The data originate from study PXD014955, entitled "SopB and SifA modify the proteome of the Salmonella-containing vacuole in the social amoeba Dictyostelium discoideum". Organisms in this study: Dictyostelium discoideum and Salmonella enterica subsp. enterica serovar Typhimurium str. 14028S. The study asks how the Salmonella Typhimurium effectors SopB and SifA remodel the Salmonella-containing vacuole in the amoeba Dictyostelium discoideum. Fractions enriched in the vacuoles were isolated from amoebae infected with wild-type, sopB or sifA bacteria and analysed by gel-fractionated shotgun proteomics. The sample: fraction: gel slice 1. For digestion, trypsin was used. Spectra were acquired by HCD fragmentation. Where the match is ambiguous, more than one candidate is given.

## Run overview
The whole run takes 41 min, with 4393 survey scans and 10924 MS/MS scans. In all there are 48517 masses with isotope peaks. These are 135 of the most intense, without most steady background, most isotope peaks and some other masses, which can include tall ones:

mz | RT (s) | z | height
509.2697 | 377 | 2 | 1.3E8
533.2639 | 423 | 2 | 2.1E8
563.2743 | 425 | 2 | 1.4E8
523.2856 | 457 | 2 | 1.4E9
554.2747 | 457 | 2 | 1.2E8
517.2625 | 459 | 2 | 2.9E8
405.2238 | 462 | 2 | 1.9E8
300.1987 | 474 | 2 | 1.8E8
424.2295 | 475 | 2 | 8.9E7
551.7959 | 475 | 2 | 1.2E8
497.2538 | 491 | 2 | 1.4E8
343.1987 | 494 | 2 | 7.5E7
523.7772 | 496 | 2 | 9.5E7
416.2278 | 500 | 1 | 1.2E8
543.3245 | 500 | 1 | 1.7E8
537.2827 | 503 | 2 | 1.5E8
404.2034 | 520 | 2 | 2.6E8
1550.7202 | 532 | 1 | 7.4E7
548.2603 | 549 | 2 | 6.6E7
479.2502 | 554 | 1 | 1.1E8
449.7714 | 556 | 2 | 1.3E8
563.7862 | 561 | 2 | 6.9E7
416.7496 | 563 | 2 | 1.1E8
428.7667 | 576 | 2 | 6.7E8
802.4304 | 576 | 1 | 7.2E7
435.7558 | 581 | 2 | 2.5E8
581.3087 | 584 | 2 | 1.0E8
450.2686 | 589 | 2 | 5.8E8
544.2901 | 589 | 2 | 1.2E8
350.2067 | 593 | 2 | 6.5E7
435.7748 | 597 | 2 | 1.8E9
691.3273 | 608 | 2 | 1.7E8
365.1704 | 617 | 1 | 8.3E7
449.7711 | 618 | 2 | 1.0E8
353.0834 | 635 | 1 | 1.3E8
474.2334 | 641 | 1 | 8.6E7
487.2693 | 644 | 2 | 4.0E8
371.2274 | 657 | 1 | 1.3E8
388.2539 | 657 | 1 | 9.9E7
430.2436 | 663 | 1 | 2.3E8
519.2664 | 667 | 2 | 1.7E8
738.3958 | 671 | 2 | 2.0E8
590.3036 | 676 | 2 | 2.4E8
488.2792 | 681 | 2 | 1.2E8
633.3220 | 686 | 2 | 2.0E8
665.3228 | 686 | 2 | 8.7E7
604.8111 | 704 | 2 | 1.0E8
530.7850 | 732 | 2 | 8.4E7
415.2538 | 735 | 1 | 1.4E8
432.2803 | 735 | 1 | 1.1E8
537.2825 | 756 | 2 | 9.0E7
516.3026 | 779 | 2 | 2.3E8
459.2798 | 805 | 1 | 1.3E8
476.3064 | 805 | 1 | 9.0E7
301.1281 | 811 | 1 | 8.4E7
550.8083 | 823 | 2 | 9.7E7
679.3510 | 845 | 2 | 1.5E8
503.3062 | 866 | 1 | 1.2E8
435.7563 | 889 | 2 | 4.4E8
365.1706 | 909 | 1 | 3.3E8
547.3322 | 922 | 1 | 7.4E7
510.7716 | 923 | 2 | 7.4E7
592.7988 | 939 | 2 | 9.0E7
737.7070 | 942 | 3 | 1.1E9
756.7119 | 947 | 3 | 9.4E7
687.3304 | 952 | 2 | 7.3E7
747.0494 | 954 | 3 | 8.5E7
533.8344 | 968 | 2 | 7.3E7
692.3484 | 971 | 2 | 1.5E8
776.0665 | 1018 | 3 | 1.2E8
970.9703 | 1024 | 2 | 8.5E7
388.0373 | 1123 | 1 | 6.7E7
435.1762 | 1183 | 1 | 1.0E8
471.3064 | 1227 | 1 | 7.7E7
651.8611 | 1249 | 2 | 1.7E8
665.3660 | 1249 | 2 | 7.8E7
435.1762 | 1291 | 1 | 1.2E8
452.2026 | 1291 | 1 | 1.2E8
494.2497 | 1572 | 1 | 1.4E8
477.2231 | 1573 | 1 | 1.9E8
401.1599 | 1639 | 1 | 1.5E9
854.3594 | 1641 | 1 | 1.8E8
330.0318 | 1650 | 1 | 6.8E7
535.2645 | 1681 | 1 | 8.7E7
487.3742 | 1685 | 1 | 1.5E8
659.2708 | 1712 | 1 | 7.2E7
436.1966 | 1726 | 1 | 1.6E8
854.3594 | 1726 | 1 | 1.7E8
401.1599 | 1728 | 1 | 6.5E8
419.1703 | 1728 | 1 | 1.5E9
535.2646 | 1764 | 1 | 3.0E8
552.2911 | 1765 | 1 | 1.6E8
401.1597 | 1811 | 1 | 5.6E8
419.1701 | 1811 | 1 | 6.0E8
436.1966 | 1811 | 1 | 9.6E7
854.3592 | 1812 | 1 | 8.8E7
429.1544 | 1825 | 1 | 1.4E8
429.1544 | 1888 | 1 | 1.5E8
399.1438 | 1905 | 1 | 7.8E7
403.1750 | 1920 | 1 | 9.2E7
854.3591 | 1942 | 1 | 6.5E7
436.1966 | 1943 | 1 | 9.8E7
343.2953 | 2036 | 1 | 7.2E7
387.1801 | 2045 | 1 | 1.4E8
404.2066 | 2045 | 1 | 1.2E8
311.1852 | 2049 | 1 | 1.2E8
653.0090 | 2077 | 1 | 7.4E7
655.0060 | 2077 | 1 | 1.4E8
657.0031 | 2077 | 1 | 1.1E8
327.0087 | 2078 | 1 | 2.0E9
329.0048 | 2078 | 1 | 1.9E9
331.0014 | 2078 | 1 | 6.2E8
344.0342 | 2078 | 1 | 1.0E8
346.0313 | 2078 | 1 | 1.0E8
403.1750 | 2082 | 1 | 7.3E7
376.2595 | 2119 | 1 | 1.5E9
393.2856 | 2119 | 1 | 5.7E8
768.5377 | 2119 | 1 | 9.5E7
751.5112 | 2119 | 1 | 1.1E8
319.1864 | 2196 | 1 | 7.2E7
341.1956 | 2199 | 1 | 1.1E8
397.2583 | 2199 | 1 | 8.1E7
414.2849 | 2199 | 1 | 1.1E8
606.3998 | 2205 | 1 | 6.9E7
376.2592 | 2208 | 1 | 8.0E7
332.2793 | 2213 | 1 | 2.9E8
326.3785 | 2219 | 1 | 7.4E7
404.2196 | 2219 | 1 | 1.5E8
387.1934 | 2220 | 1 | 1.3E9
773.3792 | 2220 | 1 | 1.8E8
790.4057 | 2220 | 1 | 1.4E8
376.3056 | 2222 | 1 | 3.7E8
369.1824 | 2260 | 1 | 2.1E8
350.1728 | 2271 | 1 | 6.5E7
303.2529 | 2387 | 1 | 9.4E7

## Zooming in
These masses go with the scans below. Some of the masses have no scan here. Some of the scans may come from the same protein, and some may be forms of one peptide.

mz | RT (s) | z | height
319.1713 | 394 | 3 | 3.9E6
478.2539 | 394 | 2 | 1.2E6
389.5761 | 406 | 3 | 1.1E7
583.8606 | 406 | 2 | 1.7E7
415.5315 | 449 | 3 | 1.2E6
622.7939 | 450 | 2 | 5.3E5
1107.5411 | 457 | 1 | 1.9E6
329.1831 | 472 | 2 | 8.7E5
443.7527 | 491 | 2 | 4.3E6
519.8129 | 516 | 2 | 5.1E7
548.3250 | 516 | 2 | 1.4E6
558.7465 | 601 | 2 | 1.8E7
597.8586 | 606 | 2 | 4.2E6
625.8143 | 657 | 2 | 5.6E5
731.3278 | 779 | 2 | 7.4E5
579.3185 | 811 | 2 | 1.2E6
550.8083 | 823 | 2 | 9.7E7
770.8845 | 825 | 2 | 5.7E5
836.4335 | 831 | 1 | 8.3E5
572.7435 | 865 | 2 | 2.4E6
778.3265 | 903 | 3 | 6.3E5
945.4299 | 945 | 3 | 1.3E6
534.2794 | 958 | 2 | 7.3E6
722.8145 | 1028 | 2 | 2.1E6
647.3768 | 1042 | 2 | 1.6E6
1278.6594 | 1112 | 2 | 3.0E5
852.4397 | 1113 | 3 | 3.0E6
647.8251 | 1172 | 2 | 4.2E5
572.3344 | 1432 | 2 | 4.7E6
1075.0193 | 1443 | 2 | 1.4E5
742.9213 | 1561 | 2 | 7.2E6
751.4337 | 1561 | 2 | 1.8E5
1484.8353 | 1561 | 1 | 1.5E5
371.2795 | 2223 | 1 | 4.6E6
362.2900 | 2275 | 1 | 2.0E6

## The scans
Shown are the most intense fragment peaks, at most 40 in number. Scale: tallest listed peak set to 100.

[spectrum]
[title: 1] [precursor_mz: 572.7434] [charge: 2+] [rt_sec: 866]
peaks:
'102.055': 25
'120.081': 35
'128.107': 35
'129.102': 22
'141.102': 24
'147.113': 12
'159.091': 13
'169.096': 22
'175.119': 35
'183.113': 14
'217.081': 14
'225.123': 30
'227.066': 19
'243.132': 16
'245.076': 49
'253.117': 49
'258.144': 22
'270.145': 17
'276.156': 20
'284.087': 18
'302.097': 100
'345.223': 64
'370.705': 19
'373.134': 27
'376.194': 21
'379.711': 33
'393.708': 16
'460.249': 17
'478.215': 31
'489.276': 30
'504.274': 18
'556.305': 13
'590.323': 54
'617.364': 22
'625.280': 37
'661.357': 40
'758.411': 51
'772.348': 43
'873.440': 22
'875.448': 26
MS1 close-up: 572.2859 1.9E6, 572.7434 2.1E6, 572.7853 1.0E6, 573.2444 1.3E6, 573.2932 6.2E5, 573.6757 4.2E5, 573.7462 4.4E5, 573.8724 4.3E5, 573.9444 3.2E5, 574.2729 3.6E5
Ions assigned:
102.055  immonium E
120.081  immonium F
129.102  y1-H2O
147.113  y1
217.081  a2
227.066  b2-H2O
245.076  b2
258.144  y2-H2O
276.156  y2
284.087  b3-H2O
302.097  b3
373.134  b4
478.215  y4
625.280  y5
772.348  y6
Best hit: [+27.9949]-SEGAFFSDEK (leaning, 75%) or S[+27.9949]EGAFFSDEK (doubtful, 15%)
Positional isomers that this scan does not fully resolve.
Protein: Large ribosomal subunit protein eL6 (rpl6, Q54D63)

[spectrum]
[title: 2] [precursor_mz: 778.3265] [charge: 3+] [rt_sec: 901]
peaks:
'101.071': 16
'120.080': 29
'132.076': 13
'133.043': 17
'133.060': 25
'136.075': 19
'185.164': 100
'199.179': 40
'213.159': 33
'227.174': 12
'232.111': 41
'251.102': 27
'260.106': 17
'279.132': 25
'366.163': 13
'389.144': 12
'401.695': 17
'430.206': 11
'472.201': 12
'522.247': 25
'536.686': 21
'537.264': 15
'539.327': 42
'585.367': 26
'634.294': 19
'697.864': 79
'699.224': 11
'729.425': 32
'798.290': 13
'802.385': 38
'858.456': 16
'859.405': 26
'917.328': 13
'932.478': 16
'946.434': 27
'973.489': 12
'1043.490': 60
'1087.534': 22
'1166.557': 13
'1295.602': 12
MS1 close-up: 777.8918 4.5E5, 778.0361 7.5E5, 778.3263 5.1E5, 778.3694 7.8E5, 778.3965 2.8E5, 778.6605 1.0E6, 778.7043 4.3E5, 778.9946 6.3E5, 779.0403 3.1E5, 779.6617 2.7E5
Ions assigned:
120.080  immonium F
133.043  immonium C(cam)
401.695  y7²⁺
430.206  y8²⁺
522.247  y10²⁺
634.294  y5
699.224  internal PC[+57.0215]M[+15.9949]M[+15.9949]F
798.290  internal PC[+57.0215]M[+15.9949]M[+15.9949]FV
802.385  y7
859.405  y8
917.328  b7
946.434  y9
1043.490  y10
Best hit: FAPC[+57.0215]M[+15.9949]M[+15.9949]FVNC[+57.0215]PSGPAGLEC[+57.0215]R (fairly confident, 90%)
Protein: Uncharacterized protein DDB_G0288629 (DDB_G0288629, Q54IN6)
Apparently also in the isolation window: DYPTSGESTPPINDEGSPLVTR (3+), giving y5 585.367, y7 729.425, y9 973.489, y10 1087.534

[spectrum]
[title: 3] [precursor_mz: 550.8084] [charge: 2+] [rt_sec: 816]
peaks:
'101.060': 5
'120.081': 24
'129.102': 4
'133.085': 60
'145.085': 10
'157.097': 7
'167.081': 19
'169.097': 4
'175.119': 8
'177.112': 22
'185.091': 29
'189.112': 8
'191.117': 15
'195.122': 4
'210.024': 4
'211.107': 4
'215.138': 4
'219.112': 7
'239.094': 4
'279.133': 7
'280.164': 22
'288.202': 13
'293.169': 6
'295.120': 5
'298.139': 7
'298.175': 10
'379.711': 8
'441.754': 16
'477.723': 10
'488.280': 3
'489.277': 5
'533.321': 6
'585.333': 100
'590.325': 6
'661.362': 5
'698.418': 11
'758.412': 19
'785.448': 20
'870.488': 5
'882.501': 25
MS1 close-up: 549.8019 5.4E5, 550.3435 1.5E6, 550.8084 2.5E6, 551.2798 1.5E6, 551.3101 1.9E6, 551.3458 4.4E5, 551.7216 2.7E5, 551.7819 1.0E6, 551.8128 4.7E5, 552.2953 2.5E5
Ions assigned:
120.081  immonium F
157.097  internal PS-CO
167.081  internal PS-H2O
169.097  internal AP
175.119  y1
185.091  internal PS
191.117  a2
219.112  b2
280.164  internal PSI-H2O
288.202  y2
293.169  y5²⁺
298.139  internal PAE
298.175  internal PSI
441.754  y8²⁺
488.280  y4
585.333  y5
698.418  y6
785.448  y7
882.501  y8
Best hit: FAPSIPAEIR (confident, 99%)
Protein: Large ribosomal subunit protein eL6 (rpl6, Q54D63)

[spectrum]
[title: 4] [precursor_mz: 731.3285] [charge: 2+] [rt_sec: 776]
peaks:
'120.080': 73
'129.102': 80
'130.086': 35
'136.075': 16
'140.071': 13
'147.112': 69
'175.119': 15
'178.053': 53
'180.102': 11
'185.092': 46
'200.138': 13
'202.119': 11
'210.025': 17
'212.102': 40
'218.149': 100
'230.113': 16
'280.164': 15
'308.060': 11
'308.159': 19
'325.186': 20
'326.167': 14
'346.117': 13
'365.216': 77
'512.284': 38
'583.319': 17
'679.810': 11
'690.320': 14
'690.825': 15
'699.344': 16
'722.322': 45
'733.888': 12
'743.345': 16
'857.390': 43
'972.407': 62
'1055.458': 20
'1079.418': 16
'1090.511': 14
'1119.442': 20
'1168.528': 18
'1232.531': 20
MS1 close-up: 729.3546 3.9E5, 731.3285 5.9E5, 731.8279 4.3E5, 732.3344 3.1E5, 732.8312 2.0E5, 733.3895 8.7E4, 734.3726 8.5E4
Ions assigned:
120.080  immonium F
129.102  y1-H2O
130.086  y1-NH3
147.112  y1
200.138  y2-H2O
202.119  a2
212.102  b2-H2O
218.149  y2
230.113  b2
325.186  b3-H2O
326.167  b3-NH3
346.117  internal NC[+57.0215]A
365.216  y3
512.284  y4
583.319  y5
722.322  p-H2O²⁺
743.345  y6
857.390  y7
972.407  y8
1055.458  y9-CH4SO
1079.418  b9-H2O
1119.442  y9
1168.528  y10-CH4SO
1232.531  y10
Best hit: QTLM[+15.9949]DNC[+57.0215]AFFAK (confident, 99%)
Protein: Uncharacterized protein DDB_G0288629 (DDB_G0288629, Q54IN6)

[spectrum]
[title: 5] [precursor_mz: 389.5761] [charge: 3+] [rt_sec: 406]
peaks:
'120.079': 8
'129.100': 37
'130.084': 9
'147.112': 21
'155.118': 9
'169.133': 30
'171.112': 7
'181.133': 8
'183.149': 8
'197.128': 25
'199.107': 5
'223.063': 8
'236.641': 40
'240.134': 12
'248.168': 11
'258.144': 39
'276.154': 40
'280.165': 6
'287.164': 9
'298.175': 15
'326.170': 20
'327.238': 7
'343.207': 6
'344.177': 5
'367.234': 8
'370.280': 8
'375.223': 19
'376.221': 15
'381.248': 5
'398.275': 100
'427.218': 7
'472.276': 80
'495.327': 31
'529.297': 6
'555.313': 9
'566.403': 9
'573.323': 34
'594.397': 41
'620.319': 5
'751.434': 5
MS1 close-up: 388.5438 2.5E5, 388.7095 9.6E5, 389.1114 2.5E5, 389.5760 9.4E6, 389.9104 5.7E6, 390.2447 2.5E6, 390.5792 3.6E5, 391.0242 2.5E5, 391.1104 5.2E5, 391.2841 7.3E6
Ions assigned:
129.100  y1-H2O
130.084  y1-NH3
147.112  y1
155.118  b3-H2O²⁺
169.133  internal PV-CO
171.112  internal VA
197.128  internal PV
199.107  internal TP
236.641  y4²⁺
248.168  b5²⁺
258.144  y2-H2O
276.154  y2
280.165  internal PVT-H2O
287.164  y5²⁺
298.175  internal PVT
326.170  internal PVE
327.238  b3
367.234  internal VVAP
370.280  a4
375.223  y3
376.221  y7-H2O²⁺
381.248  b4-NH3
398.275  b4
427.218  internal TPVE
472.276  y4
495.327  b5
555.313  y5-H2O
566.403  a6
573.323  y5
594.397  b6
751.434  y7-H2O
Best hit: KVVAPVTPVEK (confident, 99%)
Protein: Large ribosomal subunit protein eL6 (rpl6, Q54D63)

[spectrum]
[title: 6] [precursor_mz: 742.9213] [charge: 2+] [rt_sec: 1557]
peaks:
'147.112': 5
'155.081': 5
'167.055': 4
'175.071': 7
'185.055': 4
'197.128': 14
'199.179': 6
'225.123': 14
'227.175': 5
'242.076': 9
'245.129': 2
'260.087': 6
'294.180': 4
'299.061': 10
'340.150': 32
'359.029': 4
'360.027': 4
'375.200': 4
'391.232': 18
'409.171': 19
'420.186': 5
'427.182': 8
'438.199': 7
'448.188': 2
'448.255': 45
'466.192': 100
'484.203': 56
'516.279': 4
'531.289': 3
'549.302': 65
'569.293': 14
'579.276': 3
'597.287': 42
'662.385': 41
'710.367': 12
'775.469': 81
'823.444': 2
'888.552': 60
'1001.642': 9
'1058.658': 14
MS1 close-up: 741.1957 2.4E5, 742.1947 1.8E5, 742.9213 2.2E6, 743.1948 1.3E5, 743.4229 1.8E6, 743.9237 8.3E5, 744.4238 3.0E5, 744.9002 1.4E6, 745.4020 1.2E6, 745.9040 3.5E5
Ions assigned:
147.112  y1
155.081  internal GP
197.128  a2
199.179  internal LI-CO
225.123  b2
227.175  internal LI
242.076  internal DSG-H2O
245.129  internal PF
260.087  internal DSG
294.180  y2
340.150  b3
391.232  y3
409.171  b4-H2O
427.182  b4
448.255  y4
466.192  b5-H2O
484.203  b5
531.289  y5-H2O
549.302  y5
569.293  a6
579.276  b6-H2O
597.287  b6
662.385  y6
710.367  b7
775.469  y7
888.552  y8
1001.642  y9
1058.658  y10
Best hit: [-17.0265]-QLDSGLILITGPFK (confident, 99%)
Protein: Large ribosomal subunit protein eL6 (rpl6, Q54D63)

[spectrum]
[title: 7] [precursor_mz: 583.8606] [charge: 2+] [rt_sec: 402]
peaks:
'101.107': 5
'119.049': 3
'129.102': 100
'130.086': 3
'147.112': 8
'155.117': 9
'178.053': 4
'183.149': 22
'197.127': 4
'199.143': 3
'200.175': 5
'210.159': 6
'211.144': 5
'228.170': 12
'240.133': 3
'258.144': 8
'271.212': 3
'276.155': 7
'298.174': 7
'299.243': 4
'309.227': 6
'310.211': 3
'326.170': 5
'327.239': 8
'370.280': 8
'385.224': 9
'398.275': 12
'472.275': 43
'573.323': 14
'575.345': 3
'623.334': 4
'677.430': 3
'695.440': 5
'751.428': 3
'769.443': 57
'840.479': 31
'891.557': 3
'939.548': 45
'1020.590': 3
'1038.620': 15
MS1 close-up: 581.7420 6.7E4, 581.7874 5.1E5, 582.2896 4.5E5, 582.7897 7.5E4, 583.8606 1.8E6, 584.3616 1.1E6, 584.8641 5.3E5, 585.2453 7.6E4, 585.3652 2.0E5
The same neutral mass as scan 5, in a different charge state and at about the same time. Recurring here: scan 5's b3, b4, y1, y2, y4 and y5.
Ions assigned:
101.107  a1
129.102  y1-H2O
130.086  y1-NH3
147.112  y1
197.127  internal PV
199.143  internal VV
200.175  a2
210.159  b2-H2O
211.144  b2-NH3
228.170  b2
258.144  y2-H2O
276.155  y2
298.174  internal PVT
299.243  a3
309.227  b3-H2O
310.211  b3-NH3
326.170  internal PVE
327.239  b3
370.280  a4
385.224  y7²⁺
398.275  b4
472.275  y4
573.323  y5
575.345  p-NH3²⁺
623.334  internal PVTPVE
677.430  b7-H2O
695.440  b7
751.428  y7-H2O
769.443  y7
840.479  y8
891.557  b9
939.548  y9
1038.620  y10
Best hit: KVVAPVTPVEK (confident, 99%)
Protein: Large ribosomal subunit protein eL6 (rpl6, Q54D63)

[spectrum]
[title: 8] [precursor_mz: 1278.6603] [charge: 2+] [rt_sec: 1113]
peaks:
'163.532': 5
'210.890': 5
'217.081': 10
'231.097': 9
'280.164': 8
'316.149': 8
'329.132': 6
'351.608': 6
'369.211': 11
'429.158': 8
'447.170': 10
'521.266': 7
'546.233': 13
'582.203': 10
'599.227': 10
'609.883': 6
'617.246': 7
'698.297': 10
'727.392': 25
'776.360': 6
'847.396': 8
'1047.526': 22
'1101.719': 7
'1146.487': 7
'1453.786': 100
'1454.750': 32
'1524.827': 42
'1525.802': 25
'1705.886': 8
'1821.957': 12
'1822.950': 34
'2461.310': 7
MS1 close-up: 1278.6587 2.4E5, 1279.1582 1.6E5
Ions assigned:
217.081  internal ES
231.097  b2
316.149  internal SEV
369.211  internal PTVA
429.158  b4-H2O
447.170  b4
546.233  b5
727.392  y14²⁺
1047.526  y10
1453.786  y14
1524.827  y15
Best hit: TESEVSTPTVAPPVISLADNADTIK as its M+1 isotope (fairly confident, 90%)
Protein: Uncharacterized protein DDB_G0288629 (DDB_G0288629, Q54IN6)

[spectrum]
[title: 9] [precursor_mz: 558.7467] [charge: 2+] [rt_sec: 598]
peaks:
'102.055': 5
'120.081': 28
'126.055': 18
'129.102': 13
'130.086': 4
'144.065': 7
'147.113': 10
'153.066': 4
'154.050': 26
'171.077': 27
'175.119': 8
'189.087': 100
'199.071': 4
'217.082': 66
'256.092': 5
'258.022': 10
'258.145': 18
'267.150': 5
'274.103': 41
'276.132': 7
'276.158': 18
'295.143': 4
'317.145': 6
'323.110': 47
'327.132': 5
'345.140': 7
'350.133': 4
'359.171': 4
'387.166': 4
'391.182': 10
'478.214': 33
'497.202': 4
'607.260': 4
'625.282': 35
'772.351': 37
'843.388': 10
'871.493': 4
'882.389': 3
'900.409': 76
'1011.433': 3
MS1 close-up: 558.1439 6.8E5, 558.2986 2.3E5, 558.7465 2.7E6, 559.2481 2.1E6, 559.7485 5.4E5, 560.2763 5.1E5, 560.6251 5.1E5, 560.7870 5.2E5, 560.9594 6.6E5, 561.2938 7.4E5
Ions assigned:
102.055  immonium E
120.081  immonium F
129.102  y1-H2O
130.086  y1-NH3
147.113  y1
189.087  a2
199.071  b2-H2O
217.082  b2
256.092  b3-H2O
258.145  y2-H2O
267.150  internal FF-CO
274.103  b3
276.132  internal GAF
276.158  y2
295.143  internal FF
317.145  a4
327.132  b4-H2O
345.140  b4
350.133  internal FSD
391.182  y3
478.214  y4
497.202  internal FFSD
625.282  y5
772.351  y6
843.388  y7
900.409  y8
1011.433  y9-H2O
Best hit: SEGAFFSDEK (confident, 99%)
Protein: Large ribosomal subunit protein eL6 (rpl6, Q54D63)

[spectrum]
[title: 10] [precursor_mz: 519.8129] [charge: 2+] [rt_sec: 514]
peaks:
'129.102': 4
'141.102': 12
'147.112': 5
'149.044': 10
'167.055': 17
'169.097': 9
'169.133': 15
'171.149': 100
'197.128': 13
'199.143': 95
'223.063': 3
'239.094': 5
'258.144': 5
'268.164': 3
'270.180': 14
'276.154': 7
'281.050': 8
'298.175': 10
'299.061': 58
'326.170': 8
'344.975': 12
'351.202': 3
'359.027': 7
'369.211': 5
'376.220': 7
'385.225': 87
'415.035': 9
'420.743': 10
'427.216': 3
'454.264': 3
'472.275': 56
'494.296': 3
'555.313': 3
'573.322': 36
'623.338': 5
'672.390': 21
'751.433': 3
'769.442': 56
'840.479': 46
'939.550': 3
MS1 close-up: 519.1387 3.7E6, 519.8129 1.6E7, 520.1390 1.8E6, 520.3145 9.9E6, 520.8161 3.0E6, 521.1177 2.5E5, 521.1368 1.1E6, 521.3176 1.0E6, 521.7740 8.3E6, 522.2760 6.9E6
Against scan 5, this peptide measures about 128.10 Da lighter. Recurring here: scan 5's y1, y2, y4 and y5. Moved by the same mass: that scan's b3 to 199.143 (b2 here), b4 to 270.180 (b3 here).
Ions assigned:
129.102  y1-H2O
141.102  internal AP-CO
147.112  y1
169.097  internal AP
169.133  internal PV-CO
171.149  a2
197.128  internal PV
199.143  b2
258.144  y2-H2O
268.164  internal VAP
270.180  b3
276.154  y2
298.175  internal PVT
326.170  internal PVE
369.211  internal APVT
376.220  y7-H2O²⁺
385.225  y7²⁺
420.743  y8²⁺
427.216  internal TPVE
454.264  y4-H2O
472.275  y4
494.296  internal PVTPV
555.313  y5-H2O
573.322  y5
623.338  internal PVTPVE
672.390  y6
751.433  y7-H2O
769.442  y7
840.479  y8
939.550  y9
Best hit: VVAPVTPVEK (confident, 99%)
Protein: Large ribosomal subunit protein eL6 (rpl6, Q54D63)

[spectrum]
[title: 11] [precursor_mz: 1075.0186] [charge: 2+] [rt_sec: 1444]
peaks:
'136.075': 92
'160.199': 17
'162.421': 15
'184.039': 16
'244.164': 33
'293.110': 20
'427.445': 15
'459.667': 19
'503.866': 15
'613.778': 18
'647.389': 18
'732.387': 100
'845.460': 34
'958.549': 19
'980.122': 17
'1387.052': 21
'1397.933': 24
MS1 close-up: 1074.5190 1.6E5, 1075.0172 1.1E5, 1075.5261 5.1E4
Ions assigned:
136.075  immonium Y
244.164  y2
293.110  b2
732.387  y6
845.460  y7
958.549  y8
Best hit: EYYQDSAFWILPIDYPK as its M+1 isotope (fairly confident, 90%)
Protein: Rhesus-like glycoprotein A (rhgA, Q9NIV0)

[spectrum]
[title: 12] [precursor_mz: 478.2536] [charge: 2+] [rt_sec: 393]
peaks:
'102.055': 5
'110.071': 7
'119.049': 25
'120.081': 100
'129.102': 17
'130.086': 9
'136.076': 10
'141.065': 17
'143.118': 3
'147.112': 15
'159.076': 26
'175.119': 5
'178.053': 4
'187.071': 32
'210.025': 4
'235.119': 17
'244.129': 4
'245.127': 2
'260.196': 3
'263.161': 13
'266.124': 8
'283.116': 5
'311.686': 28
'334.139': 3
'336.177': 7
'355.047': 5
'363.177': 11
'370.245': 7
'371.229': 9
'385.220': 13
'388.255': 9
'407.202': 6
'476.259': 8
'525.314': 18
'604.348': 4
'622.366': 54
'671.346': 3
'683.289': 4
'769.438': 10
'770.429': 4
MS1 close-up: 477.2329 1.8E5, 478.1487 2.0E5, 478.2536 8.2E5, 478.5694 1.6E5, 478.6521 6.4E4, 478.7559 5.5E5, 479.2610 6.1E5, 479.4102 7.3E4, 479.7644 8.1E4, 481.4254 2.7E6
Ions assigned:
102.055  immonium E
110.071  immonium H
120.081  immonium F
129.102  y1-H2O
130.086  y1-NH3
147.112  y1
159.076  a2
187.071  b2
235.119  internal PH
245.127  internal FP
260.196  y2
263.161  y4²⁺
266.124  internal HQ
311.686  y5²⁺
334.139  b3
363.177  internal PHQ
370.245  y3-H2O
371.229  y3-NH3
385.220  y6²⁺
388.255  y3
476.259  internal PHQL
525.314  y4
622.366  y5
769.438  y6
Best hit: GEFPHQLK (confident, 99%)
Protein: Large ribosomal subunit protein eL6 (rpl6, Q54D63)

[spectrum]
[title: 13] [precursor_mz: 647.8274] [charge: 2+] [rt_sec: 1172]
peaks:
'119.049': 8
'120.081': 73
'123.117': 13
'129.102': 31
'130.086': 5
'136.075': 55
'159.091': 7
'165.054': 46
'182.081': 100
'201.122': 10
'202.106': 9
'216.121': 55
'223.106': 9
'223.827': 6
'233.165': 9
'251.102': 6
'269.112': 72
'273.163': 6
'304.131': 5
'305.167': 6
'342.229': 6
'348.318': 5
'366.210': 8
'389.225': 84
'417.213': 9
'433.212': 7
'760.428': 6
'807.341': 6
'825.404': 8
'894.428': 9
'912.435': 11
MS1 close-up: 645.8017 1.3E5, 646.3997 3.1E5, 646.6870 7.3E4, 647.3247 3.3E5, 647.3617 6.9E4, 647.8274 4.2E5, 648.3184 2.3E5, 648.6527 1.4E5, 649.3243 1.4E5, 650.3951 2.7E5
Ions assigned:
120.081  immonium F
136.075  immonium Y
182.081  y1
201.122  internal SL
251.102  y2-H2O
269.112  y2
433.212  b4-NH3
825.404  b7
894.428  b8-H2O
912.435  b8
Best hit: KSFSLFDSLSY as its M+1 isotope (leaning, 70%)
Protein: Uncharacterized protein DDB_G0288629 (DDB_G0288629, Q54IN6), if the peptide is right

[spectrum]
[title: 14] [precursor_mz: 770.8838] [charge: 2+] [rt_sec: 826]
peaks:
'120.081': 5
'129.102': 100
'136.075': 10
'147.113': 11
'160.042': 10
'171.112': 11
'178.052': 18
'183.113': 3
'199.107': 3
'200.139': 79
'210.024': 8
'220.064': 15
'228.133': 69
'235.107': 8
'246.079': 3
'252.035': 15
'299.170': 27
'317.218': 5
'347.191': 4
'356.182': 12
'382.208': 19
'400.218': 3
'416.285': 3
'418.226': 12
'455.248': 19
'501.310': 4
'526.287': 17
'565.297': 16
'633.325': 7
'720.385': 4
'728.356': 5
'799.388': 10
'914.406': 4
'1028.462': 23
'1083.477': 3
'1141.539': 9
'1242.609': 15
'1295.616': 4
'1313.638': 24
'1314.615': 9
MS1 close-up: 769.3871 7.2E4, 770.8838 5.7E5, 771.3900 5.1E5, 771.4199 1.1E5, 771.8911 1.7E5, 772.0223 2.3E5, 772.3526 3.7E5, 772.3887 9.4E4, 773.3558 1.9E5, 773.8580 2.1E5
Ions assigned:
120.081  immonium F
129.102  a1
136.075  immonium Y
147.113  y1
200.139  a2
228.133  b2
235.107  internal AY
299.170  b3
347.191  y3
382.208  b4-H2O
400.218  b4
418.226  y4
565.297  y5
728.356  y6
799.388  y7
1028.462  y9
1141.539  y10
1242.609  y11
1295.616  y12-H2O
1313.638  y12
Best hit: [+57.0215]-VAATINDAYFAAEK (tentative, 60%)
Protein: Large ribosomal subunit protein eL6 (rpl6, Q54D63), if the peptide is right

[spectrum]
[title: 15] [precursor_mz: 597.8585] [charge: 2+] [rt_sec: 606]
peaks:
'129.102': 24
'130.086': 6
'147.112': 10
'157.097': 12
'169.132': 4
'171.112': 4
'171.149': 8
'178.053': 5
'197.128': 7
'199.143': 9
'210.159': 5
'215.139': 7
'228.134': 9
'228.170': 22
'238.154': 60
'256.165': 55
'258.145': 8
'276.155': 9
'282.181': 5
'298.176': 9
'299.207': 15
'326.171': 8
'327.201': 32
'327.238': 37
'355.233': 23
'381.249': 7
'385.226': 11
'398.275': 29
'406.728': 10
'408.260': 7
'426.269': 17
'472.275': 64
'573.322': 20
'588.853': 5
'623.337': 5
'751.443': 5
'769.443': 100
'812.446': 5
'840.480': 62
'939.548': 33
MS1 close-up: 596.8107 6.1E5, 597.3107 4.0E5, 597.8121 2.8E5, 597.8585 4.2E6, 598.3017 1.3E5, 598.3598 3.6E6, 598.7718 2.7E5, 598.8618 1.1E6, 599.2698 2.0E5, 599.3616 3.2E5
Against scan 7, the neutral mass is about 28.00 Da heavier. Recurring here: that scan's y1, y2, y4, y5, y7, y7²⁺, y8 and y9. Shifted by that mass: that scan's b2 to 256.165, b3 to 355.233, b4 to 426.269.
Ions assigned:
129.102  a1
130.086  y1-NH3
147.112  y1
157.097  b1
169.132  internal PV-CO
171.112  internal VA
171.149  internal VV-CO
197.128  internal PV
199.143  internal VV
228.170  a2
238.154  b2-H2O
256.165  b2
258.145  y2-H2O
276.155  y2
298.176  internal PVT
326.171  internal PVE
327.238  a3
355.233  b3
385.226  y7²⁺
398.275  a4
408.260  b4-H2O
426.269  b4
472.275  y4
573.322  y5
588.853  p-H2O²⁺
623.337  internal PVTPVE
769.443  y7
840.480  y8
939.548  y9
Best hit: [+27.9949]-KVVAPVTPVEK (leaning, 75%) or K[+27.9949]VVAPVTPVEK (doubtful, 10%)
Positional isomers that this scan does not fully resolve.
Protein: Large ribosomal subunit protein eL6 (rpl6, Q54D63)

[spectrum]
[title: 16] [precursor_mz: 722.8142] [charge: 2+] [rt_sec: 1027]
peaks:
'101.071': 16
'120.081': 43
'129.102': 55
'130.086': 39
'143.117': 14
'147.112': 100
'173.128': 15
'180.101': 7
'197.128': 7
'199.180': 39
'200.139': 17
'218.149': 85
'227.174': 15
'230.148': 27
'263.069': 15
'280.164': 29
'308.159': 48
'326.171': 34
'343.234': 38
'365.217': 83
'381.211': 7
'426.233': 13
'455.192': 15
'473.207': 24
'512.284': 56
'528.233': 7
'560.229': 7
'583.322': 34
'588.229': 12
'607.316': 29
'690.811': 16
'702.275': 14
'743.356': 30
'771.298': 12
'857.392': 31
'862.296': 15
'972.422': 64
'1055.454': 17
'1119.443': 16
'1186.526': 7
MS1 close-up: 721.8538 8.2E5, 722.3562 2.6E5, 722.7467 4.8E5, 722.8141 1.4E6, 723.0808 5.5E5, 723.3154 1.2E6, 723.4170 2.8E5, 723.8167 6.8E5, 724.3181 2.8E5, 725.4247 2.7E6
Against scan 4, the neutral mass is about 17.03 Da lighter. Recurring here: scan 4's y2, y3, y4, y5, y6, y7, y8 and y9.
Ions assigned:
101.071  immonium Q
120.081  immonium F
129.102  y1-H2O
130.086  y1-NH3
147.112  y1
200.139  y2-H2O
218.149  y2
263.069  internal M[+15.9949]D
308.159  b3-H2O
326.171  b3
365.217  y3
455.192  b4-H2O
473.207  b4
512.284  y4
528.233  y9-CH4SO²⁺
560.229  y9²⁺
583.322  y5
588.229  b5
690.811  p-CH4SO²⁺
702.275  b6
743.356  y6
857.392  y7
862.296  b7
972.422  y8
1055.454  y9-CH4SO
1119.443  y9
Best hit: [-17.0265]-QTLM[+15.9949]DNC[+57.0215]AFFAK (confident, 99%)
Protein: Uncharacterized protein DDB_G0288629 (DDB_G0288629, Q54IN6)

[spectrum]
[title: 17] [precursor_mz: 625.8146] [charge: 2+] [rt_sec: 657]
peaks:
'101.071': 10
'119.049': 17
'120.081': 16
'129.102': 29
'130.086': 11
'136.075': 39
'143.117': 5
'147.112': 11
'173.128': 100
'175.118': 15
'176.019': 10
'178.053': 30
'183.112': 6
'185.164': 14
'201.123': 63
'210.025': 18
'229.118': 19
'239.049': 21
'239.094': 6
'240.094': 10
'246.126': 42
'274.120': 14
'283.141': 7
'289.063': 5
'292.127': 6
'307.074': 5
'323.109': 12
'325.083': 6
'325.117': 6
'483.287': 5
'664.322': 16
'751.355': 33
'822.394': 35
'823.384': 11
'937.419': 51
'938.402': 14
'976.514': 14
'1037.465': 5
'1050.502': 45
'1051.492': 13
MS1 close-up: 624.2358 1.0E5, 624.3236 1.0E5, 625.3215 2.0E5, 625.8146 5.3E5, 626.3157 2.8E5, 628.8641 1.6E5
Ions assigned:
173.128  a2
175.118  y1
183.112  b2-H2O
201.123  b2
229.118  internal LD
664.322  y6
751.355  y7
822.394  y8
937.419  y9
1050.502  y10
Best hit: SILDASS[+27.9949]TSVSR (doubtful, 25%) or SILDASSTS[+27.9949]VSR (doubtful, 25%) or SILDASSTSVS[+27.9949]R (doubtful, 25%) or SILDASST[+27.9949]SVSR (doubtful, 10%)
Positional isomers that this scan does not fully resolve.
Protein: Uncharacterized protein DDB_G0288629 (DDB_G0288629, Q54IN6)

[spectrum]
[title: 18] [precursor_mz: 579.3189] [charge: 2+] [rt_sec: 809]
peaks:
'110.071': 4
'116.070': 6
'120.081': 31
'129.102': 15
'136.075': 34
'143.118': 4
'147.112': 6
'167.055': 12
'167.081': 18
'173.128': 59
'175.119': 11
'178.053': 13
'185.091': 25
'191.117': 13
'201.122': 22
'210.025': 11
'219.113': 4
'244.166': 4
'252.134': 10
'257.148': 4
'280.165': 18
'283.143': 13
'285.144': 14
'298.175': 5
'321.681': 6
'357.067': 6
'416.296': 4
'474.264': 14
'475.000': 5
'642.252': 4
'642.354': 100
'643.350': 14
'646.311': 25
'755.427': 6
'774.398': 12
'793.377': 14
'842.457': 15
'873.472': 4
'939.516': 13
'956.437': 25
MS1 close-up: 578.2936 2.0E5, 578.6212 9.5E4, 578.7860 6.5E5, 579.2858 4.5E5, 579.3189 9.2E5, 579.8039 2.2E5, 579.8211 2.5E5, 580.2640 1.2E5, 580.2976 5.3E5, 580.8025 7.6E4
Compared with scan 3, the neutral mass is about 57.02 Da heavier. Shared peaks include scan 3's b2 and y1. Moved by the same mass, divided by the ion's charge: that scan's y5 to 642.354, y5²⁺ to 321.681, y6 to 755.427, y7 to 842.457, y8 to 939.516.
Ions assigned:
120.081  immonium F
175.119  y1
191.117  a2
219.113  b2
280.165  internal PSI-H2O
298.175  internal PSI
321.681  y5²⁺
474.264  y3
642.354  y5
755.427  y6
842.457  y7
939.516  y8
Best hit: FAPSIPAE[+57.0215]IR (leaning, 75%)
Protein: Large ribosomal subunit protein eL6 (rpl6, Q54D63), if the peptide is right

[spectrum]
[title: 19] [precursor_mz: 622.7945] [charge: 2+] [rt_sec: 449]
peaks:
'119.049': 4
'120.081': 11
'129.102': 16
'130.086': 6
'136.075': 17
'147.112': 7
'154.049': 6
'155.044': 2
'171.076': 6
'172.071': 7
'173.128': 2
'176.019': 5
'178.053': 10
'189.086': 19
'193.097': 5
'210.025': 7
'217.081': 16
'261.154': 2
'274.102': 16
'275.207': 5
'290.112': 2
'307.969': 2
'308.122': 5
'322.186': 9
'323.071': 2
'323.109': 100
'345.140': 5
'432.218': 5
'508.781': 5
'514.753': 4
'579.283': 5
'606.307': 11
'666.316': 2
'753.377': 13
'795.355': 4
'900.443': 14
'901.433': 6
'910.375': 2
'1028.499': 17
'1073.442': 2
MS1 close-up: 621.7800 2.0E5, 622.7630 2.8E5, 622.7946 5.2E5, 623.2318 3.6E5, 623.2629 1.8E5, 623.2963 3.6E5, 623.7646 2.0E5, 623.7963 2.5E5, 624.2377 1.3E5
Relative to scan 9, the neutral mass is about 128.10 Da heavier. Recurring here: that scan's b2, b3, b4 and y1. Shifted by that mass: that scan's y4 to 606.307 (y5 here), y5 to 753.377 (y6 here), y6 to 900.443 (y7 here), y8 to 1028.499 (y9 here).
Ions assigned:
120.081  immonium F
129.102  y1-H2O
130.086  y1-NH3
147.112  y1
189.086  a2
217.081  b2
274.102  b3
275.207  y2
345.140  b4
514.753  y9²⁺
606.307  y5
753.377  y6
900.443  y7
1028.499  y9
Best hit: SEGAFFSDEKK (confident, 99%)
Protein: Large ribosomal subunit protein eL6 (rpl6, Q54D63)
Apparently also in the isolation window: GNYDESFGNNK (2+), giving b2 172.071, y2 261.154, y4 432.218, y5 579.283, y6 666.316, y7 795.355

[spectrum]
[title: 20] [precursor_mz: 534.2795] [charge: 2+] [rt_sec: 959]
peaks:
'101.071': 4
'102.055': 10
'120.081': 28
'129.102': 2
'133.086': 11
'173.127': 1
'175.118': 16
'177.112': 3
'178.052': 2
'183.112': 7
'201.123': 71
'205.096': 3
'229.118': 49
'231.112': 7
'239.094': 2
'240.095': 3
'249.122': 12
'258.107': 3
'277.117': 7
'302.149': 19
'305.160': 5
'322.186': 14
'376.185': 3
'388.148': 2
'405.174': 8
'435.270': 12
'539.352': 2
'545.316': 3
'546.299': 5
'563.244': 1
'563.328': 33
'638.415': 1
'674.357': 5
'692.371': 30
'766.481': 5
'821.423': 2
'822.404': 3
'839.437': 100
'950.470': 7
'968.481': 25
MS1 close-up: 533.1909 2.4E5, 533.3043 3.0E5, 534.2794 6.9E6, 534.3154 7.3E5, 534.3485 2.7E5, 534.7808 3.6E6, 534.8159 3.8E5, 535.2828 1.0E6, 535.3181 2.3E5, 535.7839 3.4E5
Ions assigned:
101.071  immonium Q
102.055  immonium E
120.081  immonium F
175.118  y1
201.123  a2
229.118  b2
240.095  internal EQ-H2O
249.122  internal EF-CO
258.107  internal EQ
277.117  internal EF
305.160  y2-NH3
322.186  y2
376.185  b3
405.174  internal FEQ
435.270  y3
545.316  y4-H2O
546.299  y4-NH3
563.328  y4
674.357  y5-H2O
692.371  y5
821.423  y6-H2O
822.404  y6-NH3
839.437  y6
950.470  y7-H2O
968.481  y7
Best hit: VEFEQIFR (confident, 99%)
Protein: Rhesus-like glycoprotein A (rhgA, Q9NIV0)

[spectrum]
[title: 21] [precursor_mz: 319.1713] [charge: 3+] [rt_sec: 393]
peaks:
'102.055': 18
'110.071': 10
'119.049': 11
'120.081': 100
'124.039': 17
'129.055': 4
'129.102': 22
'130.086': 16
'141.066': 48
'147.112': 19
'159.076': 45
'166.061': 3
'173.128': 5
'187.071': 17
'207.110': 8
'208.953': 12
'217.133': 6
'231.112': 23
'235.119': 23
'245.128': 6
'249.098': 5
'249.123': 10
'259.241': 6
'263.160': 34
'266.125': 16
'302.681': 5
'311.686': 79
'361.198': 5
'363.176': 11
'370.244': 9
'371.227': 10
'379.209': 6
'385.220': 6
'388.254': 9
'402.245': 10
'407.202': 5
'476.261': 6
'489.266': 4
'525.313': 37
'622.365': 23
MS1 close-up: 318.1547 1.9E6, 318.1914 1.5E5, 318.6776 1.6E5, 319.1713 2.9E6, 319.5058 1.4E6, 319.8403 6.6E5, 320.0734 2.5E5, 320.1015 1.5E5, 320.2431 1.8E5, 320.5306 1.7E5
Same neutral mass as scan 12, in a different charge state and at about the same time. Shared peaks include scan 12's b2, y1, y3, y4, y4²⁺, y5, y5²⁺ and y6²⁺.
Ions assigned:
102.055  immonium E
110.071  immonium H
120.081  immonium F
129.102  y1-H2O
130.086  y1-NH3
147.112  y1
159.076  a2
187.071  b2
217.133  internal FP-CO
235.119  internal PH
245.128  internal FP
263.160  y4²⁺
266.125  internal HQ
311.686  y5²⁺
363.176  internal PHQ
370.244  y3-H2O
371.227  y3-NH3
379.209  internal HQL
385.220  y6²⁺
388.254  y3
476.261  internal PHQL
525.313  y4
622.365  y5
Best hit: GEFPHQLK (confident, 99%)
Protein: Large ribosomal subunit protein eL6 (rpl6, Q54D63)

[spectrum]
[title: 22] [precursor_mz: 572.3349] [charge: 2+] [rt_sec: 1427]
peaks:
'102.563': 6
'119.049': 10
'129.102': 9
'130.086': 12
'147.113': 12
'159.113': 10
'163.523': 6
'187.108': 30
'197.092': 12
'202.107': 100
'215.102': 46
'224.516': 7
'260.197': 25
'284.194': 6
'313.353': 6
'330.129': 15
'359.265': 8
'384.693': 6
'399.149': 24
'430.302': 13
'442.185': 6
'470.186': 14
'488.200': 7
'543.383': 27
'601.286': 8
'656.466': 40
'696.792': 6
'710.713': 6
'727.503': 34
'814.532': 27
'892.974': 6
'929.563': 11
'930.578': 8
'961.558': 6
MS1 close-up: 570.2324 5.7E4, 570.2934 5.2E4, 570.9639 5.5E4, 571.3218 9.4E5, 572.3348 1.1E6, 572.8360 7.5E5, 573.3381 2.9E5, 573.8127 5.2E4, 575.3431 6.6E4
Ions assigned:
129.102  y1-H2O
130.086  y1-NH3
147.113  y1
187.108  a2
197.092  b2-H2O
215.102  b2
260.197  y2
284.194  internal LAV
330.129  b3
359.265  y3
399.149  b4-H2O
430.302  y4
470.186  b5-H2O
488.200  b5
543.383  y5
601.286  b6
656.466  y6
727.503  y7
814.532  y8
929.563  y9
Best hit: [+27.9949]-SVDSAILAVLK (fairly confident, 85%)
Protein: Large ribosomal subunit protein eL6 (rpl6, Q54D63)

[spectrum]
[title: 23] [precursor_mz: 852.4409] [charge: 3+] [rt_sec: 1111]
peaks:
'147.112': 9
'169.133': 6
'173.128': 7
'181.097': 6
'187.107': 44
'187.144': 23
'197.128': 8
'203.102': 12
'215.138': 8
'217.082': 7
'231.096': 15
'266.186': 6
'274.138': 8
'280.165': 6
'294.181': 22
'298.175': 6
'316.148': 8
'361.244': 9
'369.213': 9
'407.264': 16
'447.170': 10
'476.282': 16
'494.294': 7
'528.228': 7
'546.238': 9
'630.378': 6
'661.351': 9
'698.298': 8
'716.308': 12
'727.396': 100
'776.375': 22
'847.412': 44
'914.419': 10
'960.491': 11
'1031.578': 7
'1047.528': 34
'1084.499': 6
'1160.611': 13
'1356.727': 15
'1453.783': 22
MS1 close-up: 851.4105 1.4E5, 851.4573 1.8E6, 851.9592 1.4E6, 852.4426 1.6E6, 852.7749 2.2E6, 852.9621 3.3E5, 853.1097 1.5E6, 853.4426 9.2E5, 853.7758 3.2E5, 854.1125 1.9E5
Ions assigned:
147.112  y1
169.133  internal PV-CO
187.107  internal VS
187.144  internal TI-CO
197.128  internal PV
203.102  a2
215.138  internal TI
217.082  internal ES
231.096  b2
280.165  internal PTV-H2O
294.181  internal PPV
298.175  internal PTV
316.148  internal SEV
361.244  y3
369.213  internal PTVA
407.264  internal PPVI
447.170  b4
494.294  internal PPVIS
528.228  b5-H2O
546.238  b5
661.351  y6
716.308  b7-H2O
727.396  y14²⁺
776.375  y7
847.412  y8
960.491  y9
1047.528  y10
1160.611  y11
1356.727  y13
1453.783  y14
Best hit: TESEVSTPTVAPPVISLADNADTIK (confident, 99%)
Protein: Uncharacterized protein DDB_G0288629 (DDB_G0288629, Q54IN6)

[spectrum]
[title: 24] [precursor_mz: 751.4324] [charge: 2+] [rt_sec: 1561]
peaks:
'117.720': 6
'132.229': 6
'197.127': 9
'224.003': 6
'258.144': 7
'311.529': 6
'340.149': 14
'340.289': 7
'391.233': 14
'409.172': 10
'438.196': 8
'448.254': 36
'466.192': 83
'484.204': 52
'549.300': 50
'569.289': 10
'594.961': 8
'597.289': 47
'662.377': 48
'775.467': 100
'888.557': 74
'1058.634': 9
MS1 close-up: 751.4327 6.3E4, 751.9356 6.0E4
Against scan 6, the neutral mass is about 17.02 Da heavier. Recurring here: that scan's y3, y4, y5, y6, y7 and y8.
Ions assigned:
258.144  internal SGL
340.149  b3-NH3
391.233  y3
448.254  y4
484.204  b5-NH3
549.300  y5
597.289  b6-NH3
662.377  y6
775.467  y7
888.557  y8
Best hit: QLDSGLILITGPFK (fairly confident, 90%)
Protein: Large ribosomal subunit protein eL6 (rpl6, Q54D63)

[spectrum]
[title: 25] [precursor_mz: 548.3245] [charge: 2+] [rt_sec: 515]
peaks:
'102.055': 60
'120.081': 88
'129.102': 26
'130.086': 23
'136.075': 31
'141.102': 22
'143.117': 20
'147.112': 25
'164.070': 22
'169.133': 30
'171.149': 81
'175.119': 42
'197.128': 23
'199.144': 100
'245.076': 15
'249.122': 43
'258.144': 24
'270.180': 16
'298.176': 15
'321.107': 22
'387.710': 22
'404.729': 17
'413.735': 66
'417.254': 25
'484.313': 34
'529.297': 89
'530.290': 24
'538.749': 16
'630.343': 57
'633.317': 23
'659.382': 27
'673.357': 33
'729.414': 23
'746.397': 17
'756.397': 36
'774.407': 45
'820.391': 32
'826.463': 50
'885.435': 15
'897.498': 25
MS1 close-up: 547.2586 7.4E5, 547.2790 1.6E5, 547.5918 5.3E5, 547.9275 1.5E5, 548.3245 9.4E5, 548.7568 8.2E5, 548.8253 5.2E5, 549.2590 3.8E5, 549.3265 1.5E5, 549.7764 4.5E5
Ions assigned:
129.102  y1-H2O
130.086  y1-NH3
147.112  y1
169.133  internal PV-CO
171.149  a2
197.128  internal PV
199.144  b2
270.180  b3
298.176  internal PVT
404.729  y7-H2O²⁺
413.735  y7²⁺
529.297  y4
630.343  y5
729.414  y6
826.463  y7
897.498  y8
Best hit: VVAPVTPVE[+57.0215]K (tentative, 45%)
Protein: Large ribosomal subunit protein eL6 (rpl6, Q54D63), if the peptide is right

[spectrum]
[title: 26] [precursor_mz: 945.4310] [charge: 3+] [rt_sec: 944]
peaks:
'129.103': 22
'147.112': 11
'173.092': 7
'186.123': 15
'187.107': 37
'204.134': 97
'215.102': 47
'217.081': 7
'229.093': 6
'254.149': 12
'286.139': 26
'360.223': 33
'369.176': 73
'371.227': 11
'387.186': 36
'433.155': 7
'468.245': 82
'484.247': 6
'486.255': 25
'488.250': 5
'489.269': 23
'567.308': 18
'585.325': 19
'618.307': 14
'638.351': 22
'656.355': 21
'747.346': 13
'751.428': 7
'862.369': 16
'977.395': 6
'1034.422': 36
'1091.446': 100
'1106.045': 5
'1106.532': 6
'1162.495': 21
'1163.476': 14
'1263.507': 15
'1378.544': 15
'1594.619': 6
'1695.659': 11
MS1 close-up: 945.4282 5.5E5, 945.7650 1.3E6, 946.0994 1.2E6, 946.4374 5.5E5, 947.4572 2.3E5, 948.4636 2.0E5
Ions assigned:
129.103  y1-H2O
147.112  y1
173.092  internal AT
186.123  y2-H2O
187.107  a2
204.134  y2
215.102  b2
217.081  internal SE
229.093  internal NN
286.139  b3
360.223  y4
369.176  b4-H2O
371.227  internal VATV
387.186  b4
433.155  internal TSED
468.245  b5-H2O
486.255  b5
489.269  y5
567.308  b6-H2O
585.325  b6
618.307  y6
638.351  b7-H2O
656.355  b7
747.346  y7
751.428  b8-H2O
862.369  y8
977.395  y9
1034.422  y10
1091.446  y11
1162.495  y12
1378.544  y14
1594.619  y16
1695.659  y17
Best hit: DVATVVALNNAATSEDTAGGDDEEEGVGK (confident, 99%)
Protein: Rhesus-like glycoprotein A (rhgA, Q9NIV0)

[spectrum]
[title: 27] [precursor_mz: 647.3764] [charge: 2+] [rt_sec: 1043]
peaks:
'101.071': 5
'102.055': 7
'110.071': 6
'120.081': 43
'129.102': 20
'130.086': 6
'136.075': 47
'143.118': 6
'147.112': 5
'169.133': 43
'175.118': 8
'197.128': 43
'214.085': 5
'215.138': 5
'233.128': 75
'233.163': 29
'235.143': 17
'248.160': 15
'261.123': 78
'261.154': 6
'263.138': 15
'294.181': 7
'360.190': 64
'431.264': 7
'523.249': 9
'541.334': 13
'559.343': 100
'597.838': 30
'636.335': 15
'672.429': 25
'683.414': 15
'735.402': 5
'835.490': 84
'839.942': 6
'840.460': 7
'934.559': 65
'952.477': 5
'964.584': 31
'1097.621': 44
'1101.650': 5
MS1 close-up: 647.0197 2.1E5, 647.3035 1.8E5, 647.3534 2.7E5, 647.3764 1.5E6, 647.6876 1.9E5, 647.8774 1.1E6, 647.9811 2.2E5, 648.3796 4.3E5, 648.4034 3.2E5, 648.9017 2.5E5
Ions assigned:
129.102  y1-H2O
130.086  y1-NH3
136.075  immonium Y
147.112  y1
169.133  a2
197.128  b2
215.138  internal TL
233.128  internal PY-CO
235.143  internal YV-CO
248.160  y2
261.123  internal PY
263.138  internal YV
360.190  b3
541.334  y5-H2O
559.343  y5
597.838  y10²⁺
636.335  internal PYVYL
672.429  y6
735.402  b6
835.490  y7
934.559  y8
1097.621  y9
Best hit: VPYVYLPTLTK (confident, 99%)
Protein: sphingolipid 4-desaturase (desA, Q55D94)

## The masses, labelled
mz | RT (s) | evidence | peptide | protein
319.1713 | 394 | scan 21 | GEFPHQLK | rpl6
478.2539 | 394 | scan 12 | GEFPHQLK | rpl6
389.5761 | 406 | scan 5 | KVVAPVTPVEK | rpl6
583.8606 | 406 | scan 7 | KVVAPVTPVEK | rpl6
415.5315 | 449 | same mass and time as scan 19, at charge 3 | SEGAFFSDEKK | rpl6
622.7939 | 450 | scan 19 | SEGAFFSDEKK | rpl6
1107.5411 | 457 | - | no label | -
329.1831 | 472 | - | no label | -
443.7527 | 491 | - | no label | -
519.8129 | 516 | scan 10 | VVAPVTPVEK | rpl6
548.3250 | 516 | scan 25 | VVAPVTPVE[+57.0215]K (only a guess) | rpl6, if the peptide is right
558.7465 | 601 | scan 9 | SEGAFFSDEK | rpl6
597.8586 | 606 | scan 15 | [+27.9949]-KVVAPVTPVEK (site uncertain) | rpl6
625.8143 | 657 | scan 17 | SILDASS[+27.9949]TSVSR (site uncertain) | DDB_G0288629
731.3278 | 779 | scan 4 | QTLM[+15.9949]DNC[+57.0215]AFFAK | DDB_G0288629
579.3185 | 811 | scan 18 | FAPSIPAE[+57.0215]IR (uncertain) | rpl6, if the peptide is right
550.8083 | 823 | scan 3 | FAPSIPAEIR | rpl6
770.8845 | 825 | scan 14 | [+57.0215]-VAATINDAYFAAEK (uncertain) | rpl6, if the peptide is right
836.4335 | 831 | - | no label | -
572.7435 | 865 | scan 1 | [+27.9949]-SEGAFFSDEK (site uncertain) | rpl6
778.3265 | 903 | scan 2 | FAPC[+57.0215]M[+15.9949]M[+15.9949]FVNC[+57.0215]PSGPAGLEC[+57.0215]R | DDB_G0288629
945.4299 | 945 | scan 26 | DVATVVALNNAATSEDTAGGDDEEEGVGK | rhgA
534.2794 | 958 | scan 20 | VEFEQIFR | rhgA
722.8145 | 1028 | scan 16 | [-17.0265]-QTLM[+15.9949]DNC[+57.0215]AFFAK | DDB_G0288629
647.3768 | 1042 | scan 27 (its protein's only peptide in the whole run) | VPYVYLPTLTK | desA (rests on one peptide)
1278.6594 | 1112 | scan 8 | TESEVSTPTVAPPVISLADNADTIK as its M+1 isotope | DDB_G0288629
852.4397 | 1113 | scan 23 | TESEVSTPTVAPPVISLADNADTIK | DDB_G0288629
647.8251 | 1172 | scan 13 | KSFSLFDSLSY as its M+1 isotope (uncertain) | DDB_G0288629, if the peptide is right
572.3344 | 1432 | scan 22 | [+27.9949]-SVDSAILAVLK | rpl6
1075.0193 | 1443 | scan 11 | EYYQDSAFWILPIDYPK as its M+1 isotope | rhgA
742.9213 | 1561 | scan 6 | [-17.0265]-QLDSGLILITGPFK | rpl6
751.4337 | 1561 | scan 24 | QLDSGLILITGPFK | rpl6
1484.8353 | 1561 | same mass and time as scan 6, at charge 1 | [-17.0265]-QLDSGLILITGPFK | rpl6
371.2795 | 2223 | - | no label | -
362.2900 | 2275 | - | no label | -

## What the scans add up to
- Scans 1, 3, 5, 6, 7, 9, 10, 12, 15, 19, 21, 22 and 24: 8 peptides of Large ribosomal subunit protein eL6 (rpl6, Q54D63). These scans cover residues 39-49, 65-74, 114-127, 174-184, 200-210 and 228-235 of its 236 residues. Scans 14, 18 and 25 may belong here too.
- Scans 2, 4, 8, 16, 17 and 23: 4 peptides of Uncharacterized protein DDB_G0288629 (DDB_G0288629, Q54IN6). These scans cover residues 2-26, 45-56 and 169-200 of its 263 residues. Scan 13 may belong here too.
- Scans 11, 20 and 26: 3 peptides of Rhesus-like glycoprotein A (rhgA, Q9NIV0). These scans cover residues 390-397 and 441-486 of its 527 residues.